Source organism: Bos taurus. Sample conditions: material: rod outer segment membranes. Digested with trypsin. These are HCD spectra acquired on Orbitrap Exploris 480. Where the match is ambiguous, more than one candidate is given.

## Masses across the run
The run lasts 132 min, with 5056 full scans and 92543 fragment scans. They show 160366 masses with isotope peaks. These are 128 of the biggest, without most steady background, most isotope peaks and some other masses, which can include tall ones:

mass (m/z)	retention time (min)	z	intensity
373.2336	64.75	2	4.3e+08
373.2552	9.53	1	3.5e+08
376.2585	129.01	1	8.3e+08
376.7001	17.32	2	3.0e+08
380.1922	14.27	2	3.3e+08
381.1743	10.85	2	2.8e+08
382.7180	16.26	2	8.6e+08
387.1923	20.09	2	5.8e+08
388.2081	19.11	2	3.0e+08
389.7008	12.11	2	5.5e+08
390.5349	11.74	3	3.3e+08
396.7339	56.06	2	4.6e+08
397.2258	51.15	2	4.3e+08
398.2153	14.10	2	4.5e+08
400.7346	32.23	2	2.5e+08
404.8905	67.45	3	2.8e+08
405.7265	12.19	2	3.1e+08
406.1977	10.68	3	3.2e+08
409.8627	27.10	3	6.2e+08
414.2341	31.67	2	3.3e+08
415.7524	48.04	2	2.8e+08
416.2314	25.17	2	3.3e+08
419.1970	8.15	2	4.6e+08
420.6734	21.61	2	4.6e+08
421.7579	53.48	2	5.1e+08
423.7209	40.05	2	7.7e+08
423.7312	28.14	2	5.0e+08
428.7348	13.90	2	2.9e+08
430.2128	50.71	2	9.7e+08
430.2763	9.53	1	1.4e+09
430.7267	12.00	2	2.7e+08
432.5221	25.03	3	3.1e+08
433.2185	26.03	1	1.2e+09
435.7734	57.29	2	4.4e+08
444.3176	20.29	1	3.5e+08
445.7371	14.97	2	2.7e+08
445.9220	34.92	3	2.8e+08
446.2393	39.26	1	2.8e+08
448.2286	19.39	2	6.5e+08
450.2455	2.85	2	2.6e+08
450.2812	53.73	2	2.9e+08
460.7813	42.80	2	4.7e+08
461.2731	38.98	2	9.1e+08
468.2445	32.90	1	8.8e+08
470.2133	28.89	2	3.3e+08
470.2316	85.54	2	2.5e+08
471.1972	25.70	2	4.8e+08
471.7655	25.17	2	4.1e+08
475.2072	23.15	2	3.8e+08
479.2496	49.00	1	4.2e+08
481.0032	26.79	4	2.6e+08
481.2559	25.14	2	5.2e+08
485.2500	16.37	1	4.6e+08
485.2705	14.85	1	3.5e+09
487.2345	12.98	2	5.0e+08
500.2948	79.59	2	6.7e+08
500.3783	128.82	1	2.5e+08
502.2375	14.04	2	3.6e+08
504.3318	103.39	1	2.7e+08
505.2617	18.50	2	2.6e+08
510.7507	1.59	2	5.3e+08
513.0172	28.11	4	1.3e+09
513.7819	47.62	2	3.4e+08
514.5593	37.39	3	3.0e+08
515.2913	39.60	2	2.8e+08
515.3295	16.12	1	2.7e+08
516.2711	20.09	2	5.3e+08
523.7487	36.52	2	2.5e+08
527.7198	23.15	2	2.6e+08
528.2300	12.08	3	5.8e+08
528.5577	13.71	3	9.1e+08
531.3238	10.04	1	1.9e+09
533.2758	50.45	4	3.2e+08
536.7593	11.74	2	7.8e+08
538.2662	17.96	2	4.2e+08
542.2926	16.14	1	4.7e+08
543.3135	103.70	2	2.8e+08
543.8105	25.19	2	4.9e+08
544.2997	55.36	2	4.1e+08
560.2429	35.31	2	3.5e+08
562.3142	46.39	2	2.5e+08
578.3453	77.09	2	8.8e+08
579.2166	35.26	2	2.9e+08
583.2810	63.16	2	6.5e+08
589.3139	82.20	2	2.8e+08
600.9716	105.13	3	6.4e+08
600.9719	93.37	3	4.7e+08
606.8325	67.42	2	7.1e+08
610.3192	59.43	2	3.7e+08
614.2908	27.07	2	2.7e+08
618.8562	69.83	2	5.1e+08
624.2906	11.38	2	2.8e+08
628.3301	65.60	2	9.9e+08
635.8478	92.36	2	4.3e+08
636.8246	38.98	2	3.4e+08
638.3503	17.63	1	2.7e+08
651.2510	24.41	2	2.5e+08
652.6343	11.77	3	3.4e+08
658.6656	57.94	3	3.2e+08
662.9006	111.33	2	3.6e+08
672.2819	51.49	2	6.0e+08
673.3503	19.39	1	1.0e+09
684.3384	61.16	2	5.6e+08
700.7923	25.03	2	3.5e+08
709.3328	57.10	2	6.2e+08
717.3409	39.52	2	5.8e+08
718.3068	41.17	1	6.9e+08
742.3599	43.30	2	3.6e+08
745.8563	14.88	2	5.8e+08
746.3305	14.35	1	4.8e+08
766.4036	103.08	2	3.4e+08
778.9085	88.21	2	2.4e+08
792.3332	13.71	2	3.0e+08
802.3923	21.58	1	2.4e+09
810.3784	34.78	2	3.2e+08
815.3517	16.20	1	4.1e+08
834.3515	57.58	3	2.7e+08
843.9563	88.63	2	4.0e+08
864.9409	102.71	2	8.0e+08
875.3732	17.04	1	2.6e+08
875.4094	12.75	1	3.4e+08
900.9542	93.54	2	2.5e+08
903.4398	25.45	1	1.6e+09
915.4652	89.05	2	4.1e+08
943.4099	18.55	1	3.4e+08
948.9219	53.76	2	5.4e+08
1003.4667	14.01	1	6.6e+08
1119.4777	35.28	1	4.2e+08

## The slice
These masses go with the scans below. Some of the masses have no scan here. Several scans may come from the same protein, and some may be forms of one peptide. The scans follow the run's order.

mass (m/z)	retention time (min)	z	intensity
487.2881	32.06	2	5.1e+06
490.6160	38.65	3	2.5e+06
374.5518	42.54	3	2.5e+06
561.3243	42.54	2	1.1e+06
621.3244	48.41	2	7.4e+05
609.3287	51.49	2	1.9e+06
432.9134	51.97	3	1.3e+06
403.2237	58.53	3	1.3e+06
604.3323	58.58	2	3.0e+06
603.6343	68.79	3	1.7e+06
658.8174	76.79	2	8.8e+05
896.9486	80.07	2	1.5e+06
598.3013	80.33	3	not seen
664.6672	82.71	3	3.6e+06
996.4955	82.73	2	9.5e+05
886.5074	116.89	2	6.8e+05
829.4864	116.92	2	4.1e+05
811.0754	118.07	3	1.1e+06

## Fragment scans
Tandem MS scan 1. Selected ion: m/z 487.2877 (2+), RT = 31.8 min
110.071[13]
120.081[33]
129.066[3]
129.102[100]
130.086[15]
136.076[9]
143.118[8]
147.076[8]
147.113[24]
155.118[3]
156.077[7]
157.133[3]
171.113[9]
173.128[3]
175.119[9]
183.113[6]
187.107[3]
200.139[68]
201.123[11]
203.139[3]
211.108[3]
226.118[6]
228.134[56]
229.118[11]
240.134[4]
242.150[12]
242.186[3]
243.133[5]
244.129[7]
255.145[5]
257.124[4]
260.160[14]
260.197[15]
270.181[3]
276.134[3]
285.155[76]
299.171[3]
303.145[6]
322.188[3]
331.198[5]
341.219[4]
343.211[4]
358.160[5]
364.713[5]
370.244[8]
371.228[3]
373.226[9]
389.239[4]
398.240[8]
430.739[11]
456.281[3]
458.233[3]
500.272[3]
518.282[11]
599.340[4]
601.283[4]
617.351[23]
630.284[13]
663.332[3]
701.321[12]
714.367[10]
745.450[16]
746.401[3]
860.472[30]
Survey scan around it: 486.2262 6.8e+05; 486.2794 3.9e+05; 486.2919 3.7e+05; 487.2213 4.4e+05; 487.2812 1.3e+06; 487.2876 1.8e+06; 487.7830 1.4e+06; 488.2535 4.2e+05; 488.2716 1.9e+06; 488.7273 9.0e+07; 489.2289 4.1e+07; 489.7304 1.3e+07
Candidate: IDKVEELK
ID confidence: high
Lower-ranked matches: none found
Peak labels: 129.102 -> y1-H2O | 860.472 -> y7 | 147.113 -> y1 | 617.351 -> y5 | 745.450 -> y6 | 260.197 -> y2 | 130.086 -> y1-NH3 | 201.123 -> a2 | 518.282 -> y4 | 430.739 -> y7²⁺ | 229.118 -> b2 | 714.367 -> b6 | 373.226 -> y6²⁺ | 358.160 -> int. VEE | 364.713 -> y6-NH3²⁺ | 389.239 -> y3 | 599.340 -> y5-H2O | 242.186 -> y2-H2O | 371.228 -> y3-H2O | 456.281 -> b4 | 500.272 -> y4-H2O | 211.108 -> b2-H2O

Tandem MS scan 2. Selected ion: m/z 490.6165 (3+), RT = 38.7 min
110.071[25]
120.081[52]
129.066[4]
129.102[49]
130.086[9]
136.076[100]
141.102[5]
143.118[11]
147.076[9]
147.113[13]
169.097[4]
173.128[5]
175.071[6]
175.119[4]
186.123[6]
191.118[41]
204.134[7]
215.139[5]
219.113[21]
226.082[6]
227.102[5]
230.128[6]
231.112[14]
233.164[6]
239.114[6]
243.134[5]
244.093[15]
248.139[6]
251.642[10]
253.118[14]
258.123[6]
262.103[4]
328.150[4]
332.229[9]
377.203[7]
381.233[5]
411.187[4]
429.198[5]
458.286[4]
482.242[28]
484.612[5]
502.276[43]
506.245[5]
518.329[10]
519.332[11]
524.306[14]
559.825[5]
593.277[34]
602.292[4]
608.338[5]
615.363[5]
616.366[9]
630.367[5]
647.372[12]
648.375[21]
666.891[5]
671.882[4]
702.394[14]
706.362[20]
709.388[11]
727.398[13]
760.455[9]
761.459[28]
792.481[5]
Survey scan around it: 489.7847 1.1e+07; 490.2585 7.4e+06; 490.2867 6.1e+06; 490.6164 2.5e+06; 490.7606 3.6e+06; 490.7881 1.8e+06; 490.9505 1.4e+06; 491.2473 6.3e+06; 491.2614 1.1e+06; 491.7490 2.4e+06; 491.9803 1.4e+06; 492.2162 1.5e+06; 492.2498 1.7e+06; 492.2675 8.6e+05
Candidate: HTLAPASPAPVRPR
ID confidence: moderate
Lower-ranked matches: none found
Peak labels: 502.276 -> b5-H2O | 110.071 -> imm. H | 524.306 -> y10²⁺ | 251.642 -> b5-H2O²⁺ | 616.366 -> y12²⁺ | 239.114 -> b2 | 559.825 -> y11²⁺ | 666.891 -> y13²⁺ | 484.612 -> precursor-H2O³⁺ | 792.481 -> y7 | 175.119 -> y1

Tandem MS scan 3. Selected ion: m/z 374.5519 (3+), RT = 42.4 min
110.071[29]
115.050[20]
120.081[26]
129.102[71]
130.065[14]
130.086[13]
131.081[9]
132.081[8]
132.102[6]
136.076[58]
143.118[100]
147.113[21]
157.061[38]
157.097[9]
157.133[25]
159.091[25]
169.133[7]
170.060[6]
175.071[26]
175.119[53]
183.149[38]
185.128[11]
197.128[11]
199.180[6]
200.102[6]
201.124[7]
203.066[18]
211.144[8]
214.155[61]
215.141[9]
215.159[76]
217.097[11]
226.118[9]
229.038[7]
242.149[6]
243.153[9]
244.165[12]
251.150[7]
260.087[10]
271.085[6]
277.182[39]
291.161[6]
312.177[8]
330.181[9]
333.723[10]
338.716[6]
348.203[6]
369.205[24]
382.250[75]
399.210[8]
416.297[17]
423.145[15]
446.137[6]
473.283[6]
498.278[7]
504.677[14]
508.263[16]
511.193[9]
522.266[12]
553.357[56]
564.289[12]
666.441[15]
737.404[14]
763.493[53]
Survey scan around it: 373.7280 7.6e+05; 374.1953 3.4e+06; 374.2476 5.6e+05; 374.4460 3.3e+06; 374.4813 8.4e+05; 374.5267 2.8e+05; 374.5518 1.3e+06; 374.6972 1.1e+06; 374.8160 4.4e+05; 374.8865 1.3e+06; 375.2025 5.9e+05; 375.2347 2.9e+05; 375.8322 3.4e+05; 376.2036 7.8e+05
Candidate: SDGVPIHLKR
ID confidence: very high
Lower-ranked matches: none found
Peak labels: 382.250 -> y6²⁺ | 553.357 -> y4 | 175.119 -> y1 | 763.493 -> y6 | 277.182 -> y4²⁺ | 110.071 -> imm. H | 175.071 -> a2 | 203.066 -> b2 | 416.297 -> y3 | 666.441 -> y5 | 333.723 -> y5²⁺ | 260.087 -> b3 | 348.203 -> int. PIH

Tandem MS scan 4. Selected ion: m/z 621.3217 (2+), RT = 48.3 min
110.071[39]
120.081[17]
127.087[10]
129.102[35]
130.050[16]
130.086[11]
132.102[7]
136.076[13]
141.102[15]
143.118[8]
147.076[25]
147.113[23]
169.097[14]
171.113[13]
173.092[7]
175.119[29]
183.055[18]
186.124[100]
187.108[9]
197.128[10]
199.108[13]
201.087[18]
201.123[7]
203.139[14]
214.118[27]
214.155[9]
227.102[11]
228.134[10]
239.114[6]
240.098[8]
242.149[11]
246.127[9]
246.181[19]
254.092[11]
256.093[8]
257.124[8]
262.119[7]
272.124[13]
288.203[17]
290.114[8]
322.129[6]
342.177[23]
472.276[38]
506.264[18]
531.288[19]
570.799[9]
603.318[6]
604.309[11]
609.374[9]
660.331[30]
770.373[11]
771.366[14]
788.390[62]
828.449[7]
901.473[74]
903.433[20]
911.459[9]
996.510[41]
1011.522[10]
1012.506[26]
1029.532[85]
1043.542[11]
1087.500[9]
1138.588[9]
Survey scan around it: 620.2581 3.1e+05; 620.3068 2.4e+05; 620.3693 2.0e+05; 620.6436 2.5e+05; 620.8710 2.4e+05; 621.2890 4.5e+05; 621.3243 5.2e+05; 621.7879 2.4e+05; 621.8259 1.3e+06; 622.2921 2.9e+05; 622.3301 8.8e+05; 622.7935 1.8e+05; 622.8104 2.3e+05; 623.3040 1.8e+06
Candidate: TPSQNEIPEVK
ID confidence: high
Lower-ranked matches: none found
Peak labels: 472.276 -> y4 | 129.102 -> y1-H2O | 147.113 -> y1 | 246.181 -> y2 | 171.113 -> a2 | 199.108 -> b2 | 770.373 -> b7 | 130.086 -> y1-NH3 | 1043.542 -> y9 | 570.799 -> y10²⁺ | 828.449 -> y7

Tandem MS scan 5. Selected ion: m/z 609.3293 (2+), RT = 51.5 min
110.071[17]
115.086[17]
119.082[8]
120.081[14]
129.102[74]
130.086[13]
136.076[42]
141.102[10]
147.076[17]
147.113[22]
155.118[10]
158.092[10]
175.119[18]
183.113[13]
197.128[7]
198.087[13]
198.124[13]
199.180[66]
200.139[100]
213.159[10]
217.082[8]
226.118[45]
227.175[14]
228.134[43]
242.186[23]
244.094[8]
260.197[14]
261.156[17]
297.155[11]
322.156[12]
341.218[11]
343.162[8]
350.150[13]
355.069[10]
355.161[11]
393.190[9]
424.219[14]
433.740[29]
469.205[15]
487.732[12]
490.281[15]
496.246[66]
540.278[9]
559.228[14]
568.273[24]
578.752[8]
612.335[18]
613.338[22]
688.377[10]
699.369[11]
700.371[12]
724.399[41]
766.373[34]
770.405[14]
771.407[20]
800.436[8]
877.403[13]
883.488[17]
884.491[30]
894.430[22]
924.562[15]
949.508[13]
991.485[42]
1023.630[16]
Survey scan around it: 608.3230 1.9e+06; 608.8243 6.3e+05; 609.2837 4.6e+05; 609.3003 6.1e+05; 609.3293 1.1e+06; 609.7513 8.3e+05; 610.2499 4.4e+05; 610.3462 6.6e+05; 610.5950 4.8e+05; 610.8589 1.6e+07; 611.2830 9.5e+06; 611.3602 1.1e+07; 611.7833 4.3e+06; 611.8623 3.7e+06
Candidate: LLPQENVYNK
ID confidence: very high
Lower-ranked matches: none found
Peak labels: 129.102 -> y1-H2O | 496.246 -> y8²⁺ | 199.180 -> a2 | 136.076 -> imm. Y | 991.485 -> y8 | 766.373 -> y6 | 568.273 -> int. PQENV | 147.113 -> y1 | 894.430 -> y7 | 261.156 -> y2 | 469.205 -> int. PQEN | 424.219 -> y3 | 227.175 -> b2 | 130.086 -> y1-NH3 | 877.403 -> y7-NH3 | 487.732 -> y8-NH3²⁺ | 355.161 -> int. PQE | 343.162 -> int. ENV

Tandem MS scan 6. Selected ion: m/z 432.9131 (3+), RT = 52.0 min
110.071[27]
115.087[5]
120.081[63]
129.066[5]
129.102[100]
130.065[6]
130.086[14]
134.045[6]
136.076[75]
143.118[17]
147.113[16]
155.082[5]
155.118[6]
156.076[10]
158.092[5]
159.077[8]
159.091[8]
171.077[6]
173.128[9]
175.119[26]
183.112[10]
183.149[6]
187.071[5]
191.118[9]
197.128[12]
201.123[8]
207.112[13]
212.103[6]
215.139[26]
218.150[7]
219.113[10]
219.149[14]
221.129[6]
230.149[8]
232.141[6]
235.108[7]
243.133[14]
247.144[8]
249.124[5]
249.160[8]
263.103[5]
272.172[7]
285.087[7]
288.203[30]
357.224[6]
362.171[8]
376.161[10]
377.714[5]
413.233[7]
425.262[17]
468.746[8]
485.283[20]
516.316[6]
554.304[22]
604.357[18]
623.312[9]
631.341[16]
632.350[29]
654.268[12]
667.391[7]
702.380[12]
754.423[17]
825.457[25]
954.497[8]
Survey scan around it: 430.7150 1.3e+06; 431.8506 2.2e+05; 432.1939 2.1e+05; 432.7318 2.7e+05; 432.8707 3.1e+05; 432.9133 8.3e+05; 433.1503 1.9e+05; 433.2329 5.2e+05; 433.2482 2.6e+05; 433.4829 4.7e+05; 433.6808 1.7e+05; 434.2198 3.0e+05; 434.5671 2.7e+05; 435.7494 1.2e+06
Candidate: TKLEASIEHLR
ID confidence: very high
Lower-ranked matches: none found
Peak labels: 288.203 -> y2 | 110.071 -> imm. H | 175.119 -> y1 | 825.457 -> y7 | 554.304 -> y4 | 425.262 -> y3 | 754.423 -> y6 | 230.149 -> b2 | 468.746 -> y8-H2O²⁺ | 954.497 -> y8 | 667.391 -> y5 | 413.233 -> y7²⁺ | 377.714 -> y6²⁺ | 158.092 -> y1-NH3

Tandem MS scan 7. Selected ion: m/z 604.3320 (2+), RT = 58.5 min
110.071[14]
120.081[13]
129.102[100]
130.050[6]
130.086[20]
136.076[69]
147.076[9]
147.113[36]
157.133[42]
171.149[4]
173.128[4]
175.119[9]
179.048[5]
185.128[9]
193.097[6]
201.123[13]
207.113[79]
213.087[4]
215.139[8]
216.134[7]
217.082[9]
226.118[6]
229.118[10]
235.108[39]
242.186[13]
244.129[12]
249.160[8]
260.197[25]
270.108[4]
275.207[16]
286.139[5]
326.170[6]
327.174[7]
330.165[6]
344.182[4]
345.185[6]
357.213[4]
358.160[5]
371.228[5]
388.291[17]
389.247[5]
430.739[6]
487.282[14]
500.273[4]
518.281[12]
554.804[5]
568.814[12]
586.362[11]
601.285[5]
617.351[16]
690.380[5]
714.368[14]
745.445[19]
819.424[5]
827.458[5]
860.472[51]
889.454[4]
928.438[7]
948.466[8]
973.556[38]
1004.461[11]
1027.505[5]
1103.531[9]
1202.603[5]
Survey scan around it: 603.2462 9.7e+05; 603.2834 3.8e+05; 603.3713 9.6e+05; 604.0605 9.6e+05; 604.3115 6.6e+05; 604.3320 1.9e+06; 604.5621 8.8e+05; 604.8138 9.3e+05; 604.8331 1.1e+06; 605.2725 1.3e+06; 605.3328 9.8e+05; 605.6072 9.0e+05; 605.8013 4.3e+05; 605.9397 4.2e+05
Against scan 1, the neutral mass is about 234.09 Da heavier. Recurring here: scan 1's y1, y2, y4, y5, y6, y7 and y7²⁺. Moved by the same mass: scan 1's b4 to 690.380 (b6 here), b6 to 948.466 (b8 here).
Candidate: AYIDKVEELK
ID confidence: very high
Lower-ranked matches: none found
Peak labels: 129.102 -> y1-H2O | 207.113 -> a2 | 136.076 -> imm. Y | 860.472 -> y7 | 235.108 -> b2 | 973.556 -> y8 | 147.113 -> y1 | 260.197 -> y2 | 130.086 -> y1-NH3 | 745.445 -> y6 | 617.351 -> y5 | 487.282 -> y8²⁺ | 201.123 -> int. ID-CO | 242.186 -> y2-H2O | 518.281 -> y4 | 568.814 -> y9²⁺ | 244.129 -> int. DK | 229.118 -> int. ID | 948.466 -> b8 | 216.134 -> int. DK-CO | 430.739 -> y7²⁺ | 358.160 -> int. VEE | 371.228 -> y3-H2O | 690.380 -> b6 | 819.424 -> b7 | 500.273 -> y4-H2O | 357.213 -> int. IDK

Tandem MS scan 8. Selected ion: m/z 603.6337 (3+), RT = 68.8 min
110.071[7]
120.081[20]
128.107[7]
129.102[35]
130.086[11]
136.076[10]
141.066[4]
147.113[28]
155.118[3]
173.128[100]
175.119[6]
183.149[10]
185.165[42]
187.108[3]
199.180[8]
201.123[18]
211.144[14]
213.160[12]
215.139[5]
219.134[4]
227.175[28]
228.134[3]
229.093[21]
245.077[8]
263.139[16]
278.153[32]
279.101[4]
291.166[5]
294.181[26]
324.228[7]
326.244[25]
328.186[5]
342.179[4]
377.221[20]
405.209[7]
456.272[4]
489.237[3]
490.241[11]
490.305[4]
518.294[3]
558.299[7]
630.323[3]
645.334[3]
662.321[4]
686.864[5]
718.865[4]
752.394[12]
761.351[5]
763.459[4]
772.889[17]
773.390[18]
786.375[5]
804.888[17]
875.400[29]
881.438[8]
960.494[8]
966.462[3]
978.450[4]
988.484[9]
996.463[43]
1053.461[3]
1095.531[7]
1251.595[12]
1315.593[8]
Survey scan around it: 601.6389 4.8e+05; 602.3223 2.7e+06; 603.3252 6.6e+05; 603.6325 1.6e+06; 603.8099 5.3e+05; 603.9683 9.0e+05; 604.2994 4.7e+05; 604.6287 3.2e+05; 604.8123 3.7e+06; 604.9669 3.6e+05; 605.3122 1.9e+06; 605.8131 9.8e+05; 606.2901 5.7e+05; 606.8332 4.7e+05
Candidate: TVGDINTERPGM(ox)LDFK
ID confidence: moderate
Lower-ranked matches: TVGDINTERP(ox)GMLDFK (very low)
Peak labels (first sequence): 173.128 -> a2 | 129.102 -> y1-H2O | 147.113 -> y1 | 294.181 -> y2 | 120.081 -> imm. F | 773.390 -> y14-CH4SO²⁺ iso1 | 201.123 -> b2 | 772.889 -> y14-CH4SO²⁺ | 804.888 -> y14²⁺ | 130.086 -> y1-NH3 | 686.864 -> y12-CH4SO²⁺ | 718.865 -> y12²⁺ | 662.321 -> y11²⁺ | 630.323 -> y11-CH4SO²⁺

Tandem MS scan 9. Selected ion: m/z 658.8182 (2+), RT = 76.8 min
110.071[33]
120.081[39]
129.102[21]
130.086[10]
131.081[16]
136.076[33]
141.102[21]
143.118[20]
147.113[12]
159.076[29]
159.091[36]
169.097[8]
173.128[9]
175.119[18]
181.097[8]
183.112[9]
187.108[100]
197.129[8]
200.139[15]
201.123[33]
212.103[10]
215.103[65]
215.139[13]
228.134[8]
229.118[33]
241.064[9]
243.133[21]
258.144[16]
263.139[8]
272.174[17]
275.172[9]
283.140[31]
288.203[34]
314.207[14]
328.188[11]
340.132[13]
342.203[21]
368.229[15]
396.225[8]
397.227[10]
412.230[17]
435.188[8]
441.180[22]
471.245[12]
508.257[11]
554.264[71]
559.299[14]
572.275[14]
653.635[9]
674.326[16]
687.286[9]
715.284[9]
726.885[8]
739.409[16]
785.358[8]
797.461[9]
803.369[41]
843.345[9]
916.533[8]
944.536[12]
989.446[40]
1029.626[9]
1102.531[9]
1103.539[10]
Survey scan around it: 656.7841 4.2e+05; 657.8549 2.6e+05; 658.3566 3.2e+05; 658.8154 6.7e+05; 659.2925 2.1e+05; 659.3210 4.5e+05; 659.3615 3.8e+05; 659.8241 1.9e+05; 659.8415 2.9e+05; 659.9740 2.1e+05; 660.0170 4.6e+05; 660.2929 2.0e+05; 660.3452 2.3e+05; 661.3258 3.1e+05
Candidate: DVLWEDFHQK
ID confidence: very high
Lower-ranked matches: none found
Peak labels: 187.108 -> a2 | 215.103 -> b2 | 803.369 -> y6 | 989.446 -> y7 | 120.081 -> imm. F | 159.091 -> imm. W | 110.071 -> imm. H | 129.102 -> y1-H2O | 412.230 -> y3 | 674.326 -> y5 | 258.144 -> y2-NH3 | 559.299 -> y4 | 147.113 -> y1 | 328.188 -> b3 | 1103.539 -> y8 iso1 | 130.086 -> y1-NH3 | 1102.531 -> y8 | 275.172 -> y2 | 785.358 -> y6-H2O

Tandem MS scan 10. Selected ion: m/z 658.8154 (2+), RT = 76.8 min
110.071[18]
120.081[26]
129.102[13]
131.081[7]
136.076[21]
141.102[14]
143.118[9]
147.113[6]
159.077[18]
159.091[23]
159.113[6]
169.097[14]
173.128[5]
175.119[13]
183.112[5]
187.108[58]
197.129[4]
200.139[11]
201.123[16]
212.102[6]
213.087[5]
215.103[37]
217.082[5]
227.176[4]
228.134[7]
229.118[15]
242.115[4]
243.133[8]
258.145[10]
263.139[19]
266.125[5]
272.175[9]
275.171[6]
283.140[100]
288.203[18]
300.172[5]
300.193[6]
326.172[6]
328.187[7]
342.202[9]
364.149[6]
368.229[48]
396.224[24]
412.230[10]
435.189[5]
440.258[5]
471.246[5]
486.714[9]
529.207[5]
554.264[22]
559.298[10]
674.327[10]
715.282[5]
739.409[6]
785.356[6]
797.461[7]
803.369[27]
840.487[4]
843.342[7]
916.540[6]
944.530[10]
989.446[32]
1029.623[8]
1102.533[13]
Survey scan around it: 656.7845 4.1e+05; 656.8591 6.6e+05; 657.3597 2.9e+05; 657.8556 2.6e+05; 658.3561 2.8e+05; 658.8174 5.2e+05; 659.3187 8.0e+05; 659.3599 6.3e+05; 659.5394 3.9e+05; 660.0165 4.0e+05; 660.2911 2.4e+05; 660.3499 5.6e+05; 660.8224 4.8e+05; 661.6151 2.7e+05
The same precursor as scan 9 and at about the same time. The peaks in common include scan 9's y1, y2, y3, y4, y5, y6, y7 and y8.
Candidate: DVLWEDFHQK
ID confidence: very high
Lower-ranked matches: none found
Peak labels: 187.108 -> a2 | 215.103 -> b2 | 989.446 -> y7 | 803.369 -> y6 | 120.081 -> imm. F | 159.091 -> imm. W | 110.071 -> imm. H | 129.102 -> y1-H2O | 1102.533 -> y8 | 258.145 -> y2-NH3 | 412.230 -> y3 | 559.298 -> y4 | 674.327 -> y5 | 486.714 -> y7-NH3²⁺ | 328.187 -> b3 | 300.193 -> a3 | 275.171 -> y2 | 147.113 -> y1 | 785.356 -> y6-H2O | 529.207 -> int. EDFH

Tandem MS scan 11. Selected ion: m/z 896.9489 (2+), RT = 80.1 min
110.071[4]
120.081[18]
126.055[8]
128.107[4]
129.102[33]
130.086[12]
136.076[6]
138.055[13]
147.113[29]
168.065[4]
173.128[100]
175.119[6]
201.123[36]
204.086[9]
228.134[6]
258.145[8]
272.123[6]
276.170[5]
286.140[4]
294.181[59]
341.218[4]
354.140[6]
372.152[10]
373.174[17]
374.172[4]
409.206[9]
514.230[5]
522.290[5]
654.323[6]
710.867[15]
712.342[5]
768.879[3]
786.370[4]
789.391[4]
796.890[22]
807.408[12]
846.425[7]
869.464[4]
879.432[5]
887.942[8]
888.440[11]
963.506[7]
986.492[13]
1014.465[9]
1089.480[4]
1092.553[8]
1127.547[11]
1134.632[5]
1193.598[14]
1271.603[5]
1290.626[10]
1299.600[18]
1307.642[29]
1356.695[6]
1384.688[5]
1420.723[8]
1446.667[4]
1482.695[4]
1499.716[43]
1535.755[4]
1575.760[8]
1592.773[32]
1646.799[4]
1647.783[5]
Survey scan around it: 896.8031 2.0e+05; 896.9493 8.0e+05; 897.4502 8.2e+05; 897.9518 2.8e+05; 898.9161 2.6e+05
Candidate: TVGDINTERPGMLDFK
ID confidence: very high
Lower-ranked matches: none found
Peak labels: 173.128 -> a2 | 294.181 -> y2 | 1499.716 -> b14 | 201.123 -> b2 | 129.102 -> y1-H2O | 1592.773 -> y14 | 1307.642 -> y11 | 147.113 -> y1 | 796.890 -> y14²⁺ | 120.081 -> imm. F | 373.174 -> b4 | 710.867 -> y12²⁺ | 1193.598 -> y10 | 986.492 -> b9 | 807.408 -> y7 | 130.086 -> y1-NH3 | 888.440 -> precursor-NH3²⁺ | 409.206 -> y3 | 1420.723 -> y12 | 1092.553 -> y9 | 1575.760 -> y14-NH3 | 258.145 -> b3 | 887.942 -> precursor-H2O²⁺ | 963.506 -> y8 | 846.425 -> y15²⁺ | 272.123 -> int. VGD | 1356.695 -> a13 | 654.323 -> y11²⁺ | 228.134 -> int. IN | 1384.688 -> b13 | 522.290 -> y4 | 1271.603 -> b12 | 276.170 -> y2-H2O | 514.230 -> int. PGMLD | 1482.695 -> b14-NH3 | 1535.755 -> y13 | 286.140 -> int. GDI | 789.391 -> y7-H2O

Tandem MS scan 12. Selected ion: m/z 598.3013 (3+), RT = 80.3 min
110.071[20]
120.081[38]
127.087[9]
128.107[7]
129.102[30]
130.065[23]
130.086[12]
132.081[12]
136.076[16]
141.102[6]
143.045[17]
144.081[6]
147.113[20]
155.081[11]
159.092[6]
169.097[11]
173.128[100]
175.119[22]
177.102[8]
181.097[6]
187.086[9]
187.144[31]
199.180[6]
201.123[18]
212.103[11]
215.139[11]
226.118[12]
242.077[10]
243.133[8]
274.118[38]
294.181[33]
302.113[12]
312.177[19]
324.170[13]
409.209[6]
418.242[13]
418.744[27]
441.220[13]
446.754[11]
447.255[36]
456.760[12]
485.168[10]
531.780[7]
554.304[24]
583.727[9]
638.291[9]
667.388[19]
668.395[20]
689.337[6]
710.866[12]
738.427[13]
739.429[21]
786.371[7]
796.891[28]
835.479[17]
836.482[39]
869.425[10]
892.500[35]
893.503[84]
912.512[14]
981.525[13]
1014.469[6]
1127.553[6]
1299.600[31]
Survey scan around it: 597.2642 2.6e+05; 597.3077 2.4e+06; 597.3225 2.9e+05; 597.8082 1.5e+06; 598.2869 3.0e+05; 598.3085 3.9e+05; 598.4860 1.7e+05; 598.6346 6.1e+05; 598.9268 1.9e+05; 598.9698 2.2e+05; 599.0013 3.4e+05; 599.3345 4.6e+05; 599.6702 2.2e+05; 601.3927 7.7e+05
The same neutral mass as scan 11, at another charge and at about the same time. Recurring here: scan 11's b2, y1, y2, y3, y12²⁺ and y14²⁺.
Candidate: TVGDINTERPGMLDFK
ID confidence: high
Lower-ranked matches: none found
Peak labels: 173.128 -> a2 | 120.081 -> imm. F | 294.181 -> y2 | 129.102 -> y1-H2O | 796.891 -> y14²⁺ | 147.113 -> y1 | 201.123 -> b2 | 710.866 -> y12²⁺ | 130.086 -> y1-NH3 | 409.209 -> y3

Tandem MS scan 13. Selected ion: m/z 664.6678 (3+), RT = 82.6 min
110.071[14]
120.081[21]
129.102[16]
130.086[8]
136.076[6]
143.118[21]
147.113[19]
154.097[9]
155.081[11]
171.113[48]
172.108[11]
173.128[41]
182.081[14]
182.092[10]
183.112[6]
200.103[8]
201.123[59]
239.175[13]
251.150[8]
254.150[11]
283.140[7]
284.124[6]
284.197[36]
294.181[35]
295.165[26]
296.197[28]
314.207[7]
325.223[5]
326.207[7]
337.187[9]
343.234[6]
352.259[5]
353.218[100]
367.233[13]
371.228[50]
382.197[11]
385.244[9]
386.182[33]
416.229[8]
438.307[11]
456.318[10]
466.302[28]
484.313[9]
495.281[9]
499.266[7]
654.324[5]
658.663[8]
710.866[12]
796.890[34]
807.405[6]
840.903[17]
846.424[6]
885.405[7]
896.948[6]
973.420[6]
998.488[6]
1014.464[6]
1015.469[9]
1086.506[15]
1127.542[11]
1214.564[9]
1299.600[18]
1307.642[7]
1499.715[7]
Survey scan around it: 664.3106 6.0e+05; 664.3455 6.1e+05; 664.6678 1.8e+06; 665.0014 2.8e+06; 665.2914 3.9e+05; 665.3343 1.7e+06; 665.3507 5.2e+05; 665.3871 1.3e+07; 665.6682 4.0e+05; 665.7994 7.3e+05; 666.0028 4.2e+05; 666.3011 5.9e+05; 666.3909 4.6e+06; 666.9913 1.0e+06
Compared with scan 11, this peptide measures about 199.10 Da heavier. Shared peaks include scan 11's y1, y2, y7, y11, y11²⁺, y12²⁺, y14²⁺ and y15²⁺.
Candidate: QATVGDINTERPGMLDFK
ID confidence: high
Lower-ranked matches: none found
Peak labels: 294.181 -> y2 | 796.890 -> y14²⁺ | 120.081 -> imm. F | 147.113 -> y1 | 840.903 -> b16-H2O²⁺ | 129.102 -> y1-H2O | 710.866 -> y12²⁺ | 172.108 -> a2 | 182.092 -> b2-H2O | 130.086 -> y1-NH3 | 200.103 -> b2 | 658.663 -> precursor-H2O³⁺ | 283.140 -> b3-H2O | 1307.642 -> y11 | 846.424 -> y15²⁺ | 896.948 -> y16²⁺ | 807.405 -> y7 | 284.124 -> b3-NH3 | 654.324 -> y11²⁺

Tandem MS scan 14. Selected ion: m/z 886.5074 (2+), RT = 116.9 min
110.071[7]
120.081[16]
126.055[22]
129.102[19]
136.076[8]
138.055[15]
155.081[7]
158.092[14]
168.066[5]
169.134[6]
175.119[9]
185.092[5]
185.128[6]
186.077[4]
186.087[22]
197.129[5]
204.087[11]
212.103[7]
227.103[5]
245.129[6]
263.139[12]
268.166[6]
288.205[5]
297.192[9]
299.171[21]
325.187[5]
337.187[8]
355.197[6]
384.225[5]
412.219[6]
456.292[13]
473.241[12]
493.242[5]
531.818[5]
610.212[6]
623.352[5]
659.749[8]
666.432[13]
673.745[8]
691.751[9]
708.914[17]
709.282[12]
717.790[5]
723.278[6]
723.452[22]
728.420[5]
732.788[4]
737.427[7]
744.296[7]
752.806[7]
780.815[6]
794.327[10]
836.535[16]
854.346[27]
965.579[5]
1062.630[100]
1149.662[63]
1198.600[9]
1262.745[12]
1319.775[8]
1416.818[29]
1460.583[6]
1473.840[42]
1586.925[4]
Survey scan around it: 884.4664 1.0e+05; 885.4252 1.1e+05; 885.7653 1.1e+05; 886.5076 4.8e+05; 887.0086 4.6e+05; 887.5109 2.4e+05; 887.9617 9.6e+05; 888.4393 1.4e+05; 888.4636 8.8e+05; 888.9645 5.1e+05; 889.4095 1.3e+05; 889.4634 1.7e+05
Candidate: NALGPGLSPELGPLPALR
ID confidence: very high
Lower-ranked matches: none found
Peak labels: 1062.630 -> y10 | 1149.662 -> y11 | 1473.840 -> y15 | 1416.818 -> y14 | 723.452 -> y7 | 186.087 -> b2 | 299.171 -> b3 | 708.914 -> y14²⁺ | 836.535 -> y8 | 158.092 -> a2 | 456.292 -> y4 | 666.432 -> y6 | 1262.745 -> y12 | 175.119 -> y1 | 1319.775 -> y13 | 155.081 -> int. GP | 212.103 -> int. GPG | 737.427 -> y15²⁺ | 355.197 -> int. PGLS | 268.166 -> int. LGP | 185.128 -> int. AL | 965.579 -> y9 | 185.092 -> int. SP | 493.242 -> b6-NH3 | 227.103 -> int. PE | 531.818 -> y10²⁺ | 623.352 -> b7 | 288.205 -> y2 | 728.420 -> y15-H2O²⁺ | 325.187 -> int. LGPG | 1586.925 -> y16

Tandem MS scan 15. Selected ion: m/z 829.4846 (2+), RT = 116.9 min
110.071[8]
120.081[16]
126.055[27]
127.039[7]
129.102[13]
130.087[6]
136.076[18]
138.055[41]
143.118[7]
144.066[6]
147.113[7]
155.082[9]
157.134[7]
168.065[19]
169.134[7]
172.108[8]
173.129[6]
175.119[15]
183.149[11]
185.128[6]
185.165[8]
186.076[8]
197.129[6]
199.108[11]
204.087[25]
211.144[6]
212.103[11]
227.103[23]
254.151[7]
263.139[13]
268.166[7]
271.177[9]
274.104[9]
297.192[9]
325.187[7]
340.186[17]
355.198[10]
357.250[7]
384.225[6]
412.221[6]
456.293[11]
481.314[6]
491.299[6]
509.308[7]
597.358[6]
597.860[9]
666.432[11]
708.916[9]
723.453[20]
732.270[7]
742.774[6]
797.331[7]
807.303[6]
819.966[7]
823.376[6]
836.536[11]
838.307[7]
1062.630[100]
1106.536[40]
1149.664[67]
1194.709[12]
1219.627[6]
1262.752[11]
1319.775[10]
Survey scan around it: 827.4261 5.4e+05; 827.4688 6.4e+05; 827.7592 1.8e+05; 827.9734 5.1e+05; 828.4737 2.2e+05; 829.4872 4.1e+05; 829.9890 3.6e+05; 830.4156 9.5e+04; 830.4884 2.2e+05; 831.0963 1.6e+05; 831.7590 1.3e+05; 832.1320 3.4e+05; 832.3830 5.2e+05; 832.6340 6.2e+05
Against scan 14, this peptide measures about 114.05 Da lighter. The two peak together, so the shorter may have broken off the longer in the ion source. Shared peaks include that scan's y6, y7, y8, y10, y11, y12, y13 and y14²⁺. Moved by the same mass: scan 14's b3 to 185.128 (b2 here), b7 to 509.308 (b6 here).
Candidate: ALGPGLSPELGPLPALR
ID confidence: very high
Lower-ranked matches: none found
Peak labels: 1062.630 -> y10 | 1149.664 -> y11 | 723.453 -> y7 | 340.186 -> int. PEL | 175.119 -> y1 | 212.103 -> int. GPG | 836.536 -> y8 | 666.432 -> y6 | 456.293 -> y4 | 1262.752 -> y12 | 1319.775 -> y13 | 355.198 -> int. PGLS | 271.177 -> y2-NH3 | 708.916 -> y14²⁺ | 157.134 -> a2 | 509.308 -> b6 | 325.187 -> int. LGPG | 268.166 -> int. LGP | 481.314 -> a6 | 185.128 -> b2 | 491.299 -> b6-H2O

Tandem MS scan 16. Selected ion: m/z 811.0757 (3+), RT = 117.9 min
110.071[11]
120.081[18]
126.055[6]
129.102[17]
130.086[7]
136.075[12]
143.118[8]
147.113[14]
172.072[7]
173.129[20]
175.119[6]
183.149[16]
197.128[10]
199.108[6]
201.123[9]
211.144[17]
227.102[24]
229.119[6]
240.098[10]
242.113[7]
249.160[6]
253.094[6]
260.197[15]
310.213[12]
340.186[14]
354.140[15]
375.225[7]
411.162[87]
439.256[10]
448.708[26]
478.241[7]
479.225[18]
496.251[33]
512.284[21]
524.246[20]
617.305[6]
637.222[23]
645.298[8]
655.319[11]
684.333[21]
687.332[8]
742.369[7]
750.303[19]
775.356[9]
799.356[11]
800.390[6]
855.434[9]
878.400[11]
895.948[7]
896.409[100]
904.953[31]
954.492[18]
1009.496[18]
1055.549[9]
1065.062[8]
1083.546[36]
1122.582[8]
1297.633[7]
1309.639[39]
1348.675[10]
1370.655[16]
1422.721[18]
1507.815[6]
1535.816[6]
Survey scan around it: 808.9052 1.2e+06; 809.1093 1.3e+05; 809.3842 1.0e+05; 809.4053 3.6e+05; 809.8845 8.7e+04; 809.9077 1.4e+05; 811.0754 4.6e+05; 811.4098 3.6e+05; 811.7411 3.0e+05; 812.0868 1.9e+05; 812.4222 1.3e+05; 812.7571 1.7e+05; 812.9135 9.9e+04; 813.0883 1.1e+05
Candidate: unidentified

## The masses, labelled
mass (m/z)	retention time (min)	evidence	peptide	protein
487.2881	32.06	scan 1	IDKVEELK	DBI
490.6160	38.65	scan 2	HTLAPASPAPVRPR (uncertain)	AMPH, if the peptide is right
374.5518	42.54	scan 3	SDGVPIHLKR	COX7A2L
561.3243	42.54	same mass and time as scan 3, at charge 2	SDGVPIHLKR	COX7A2L
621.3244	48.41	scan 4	TPSQNEIPEVK	AMPH
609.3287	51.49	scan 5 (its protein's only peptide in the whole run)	LLPQENVYNK	BBS5 (rests on one peptide)
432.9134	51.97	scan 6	TKLEASIEHLR	IQGAP2
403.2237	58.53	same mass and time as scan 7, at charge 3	AYIDKVEELK	DBI
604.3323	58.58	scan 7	AYIDKVEELK	DBI
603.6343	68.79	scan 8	TVGDINTERPGM(ox)LDFK (uncertain)	DBI, if the peptide is right
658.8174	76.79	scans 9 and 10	DVLWEDFHQK	AMPH
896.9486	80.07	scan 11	TVGDINTERPGMLDFK	DBI
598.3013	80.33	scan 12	TVGDINTERPGMLDFK	DBI
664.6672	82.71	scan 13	QATVGDINTERPGMLDFK	DBI
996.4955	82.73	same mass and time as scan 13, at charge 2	QATVGDINTERPGMLDFK	DBI
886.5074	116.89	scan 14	NALGPGLSPELGPLPALR	LRRC47
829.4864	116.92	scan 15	ALGPGLSPELGPLPALR	LRRC47
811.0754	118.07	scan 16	unassigned	-

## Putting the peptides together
- Scans 1, 7, 11, 12 and 13: 4 peptides of Acyl-CoA-binding protein (DBI, P07107). These scans cover residues 34-51 and 73-82 of its 87 residues. Scan 8 may belong here too.
- Scans 4, 9 and 10: 2 peptides of Amphiphysin (AMPH, A0A3Q1MHL4). These scans cover residues 103-112 and 394-404 of its 742 residues. Scan 2 may belong here too.
- Scans 14 and 15: 2 peptides of Leucine rich repeat containing 47 (LRRC47, A0AAA9TA93). These scans cover residues 113-130 of its 653 residues.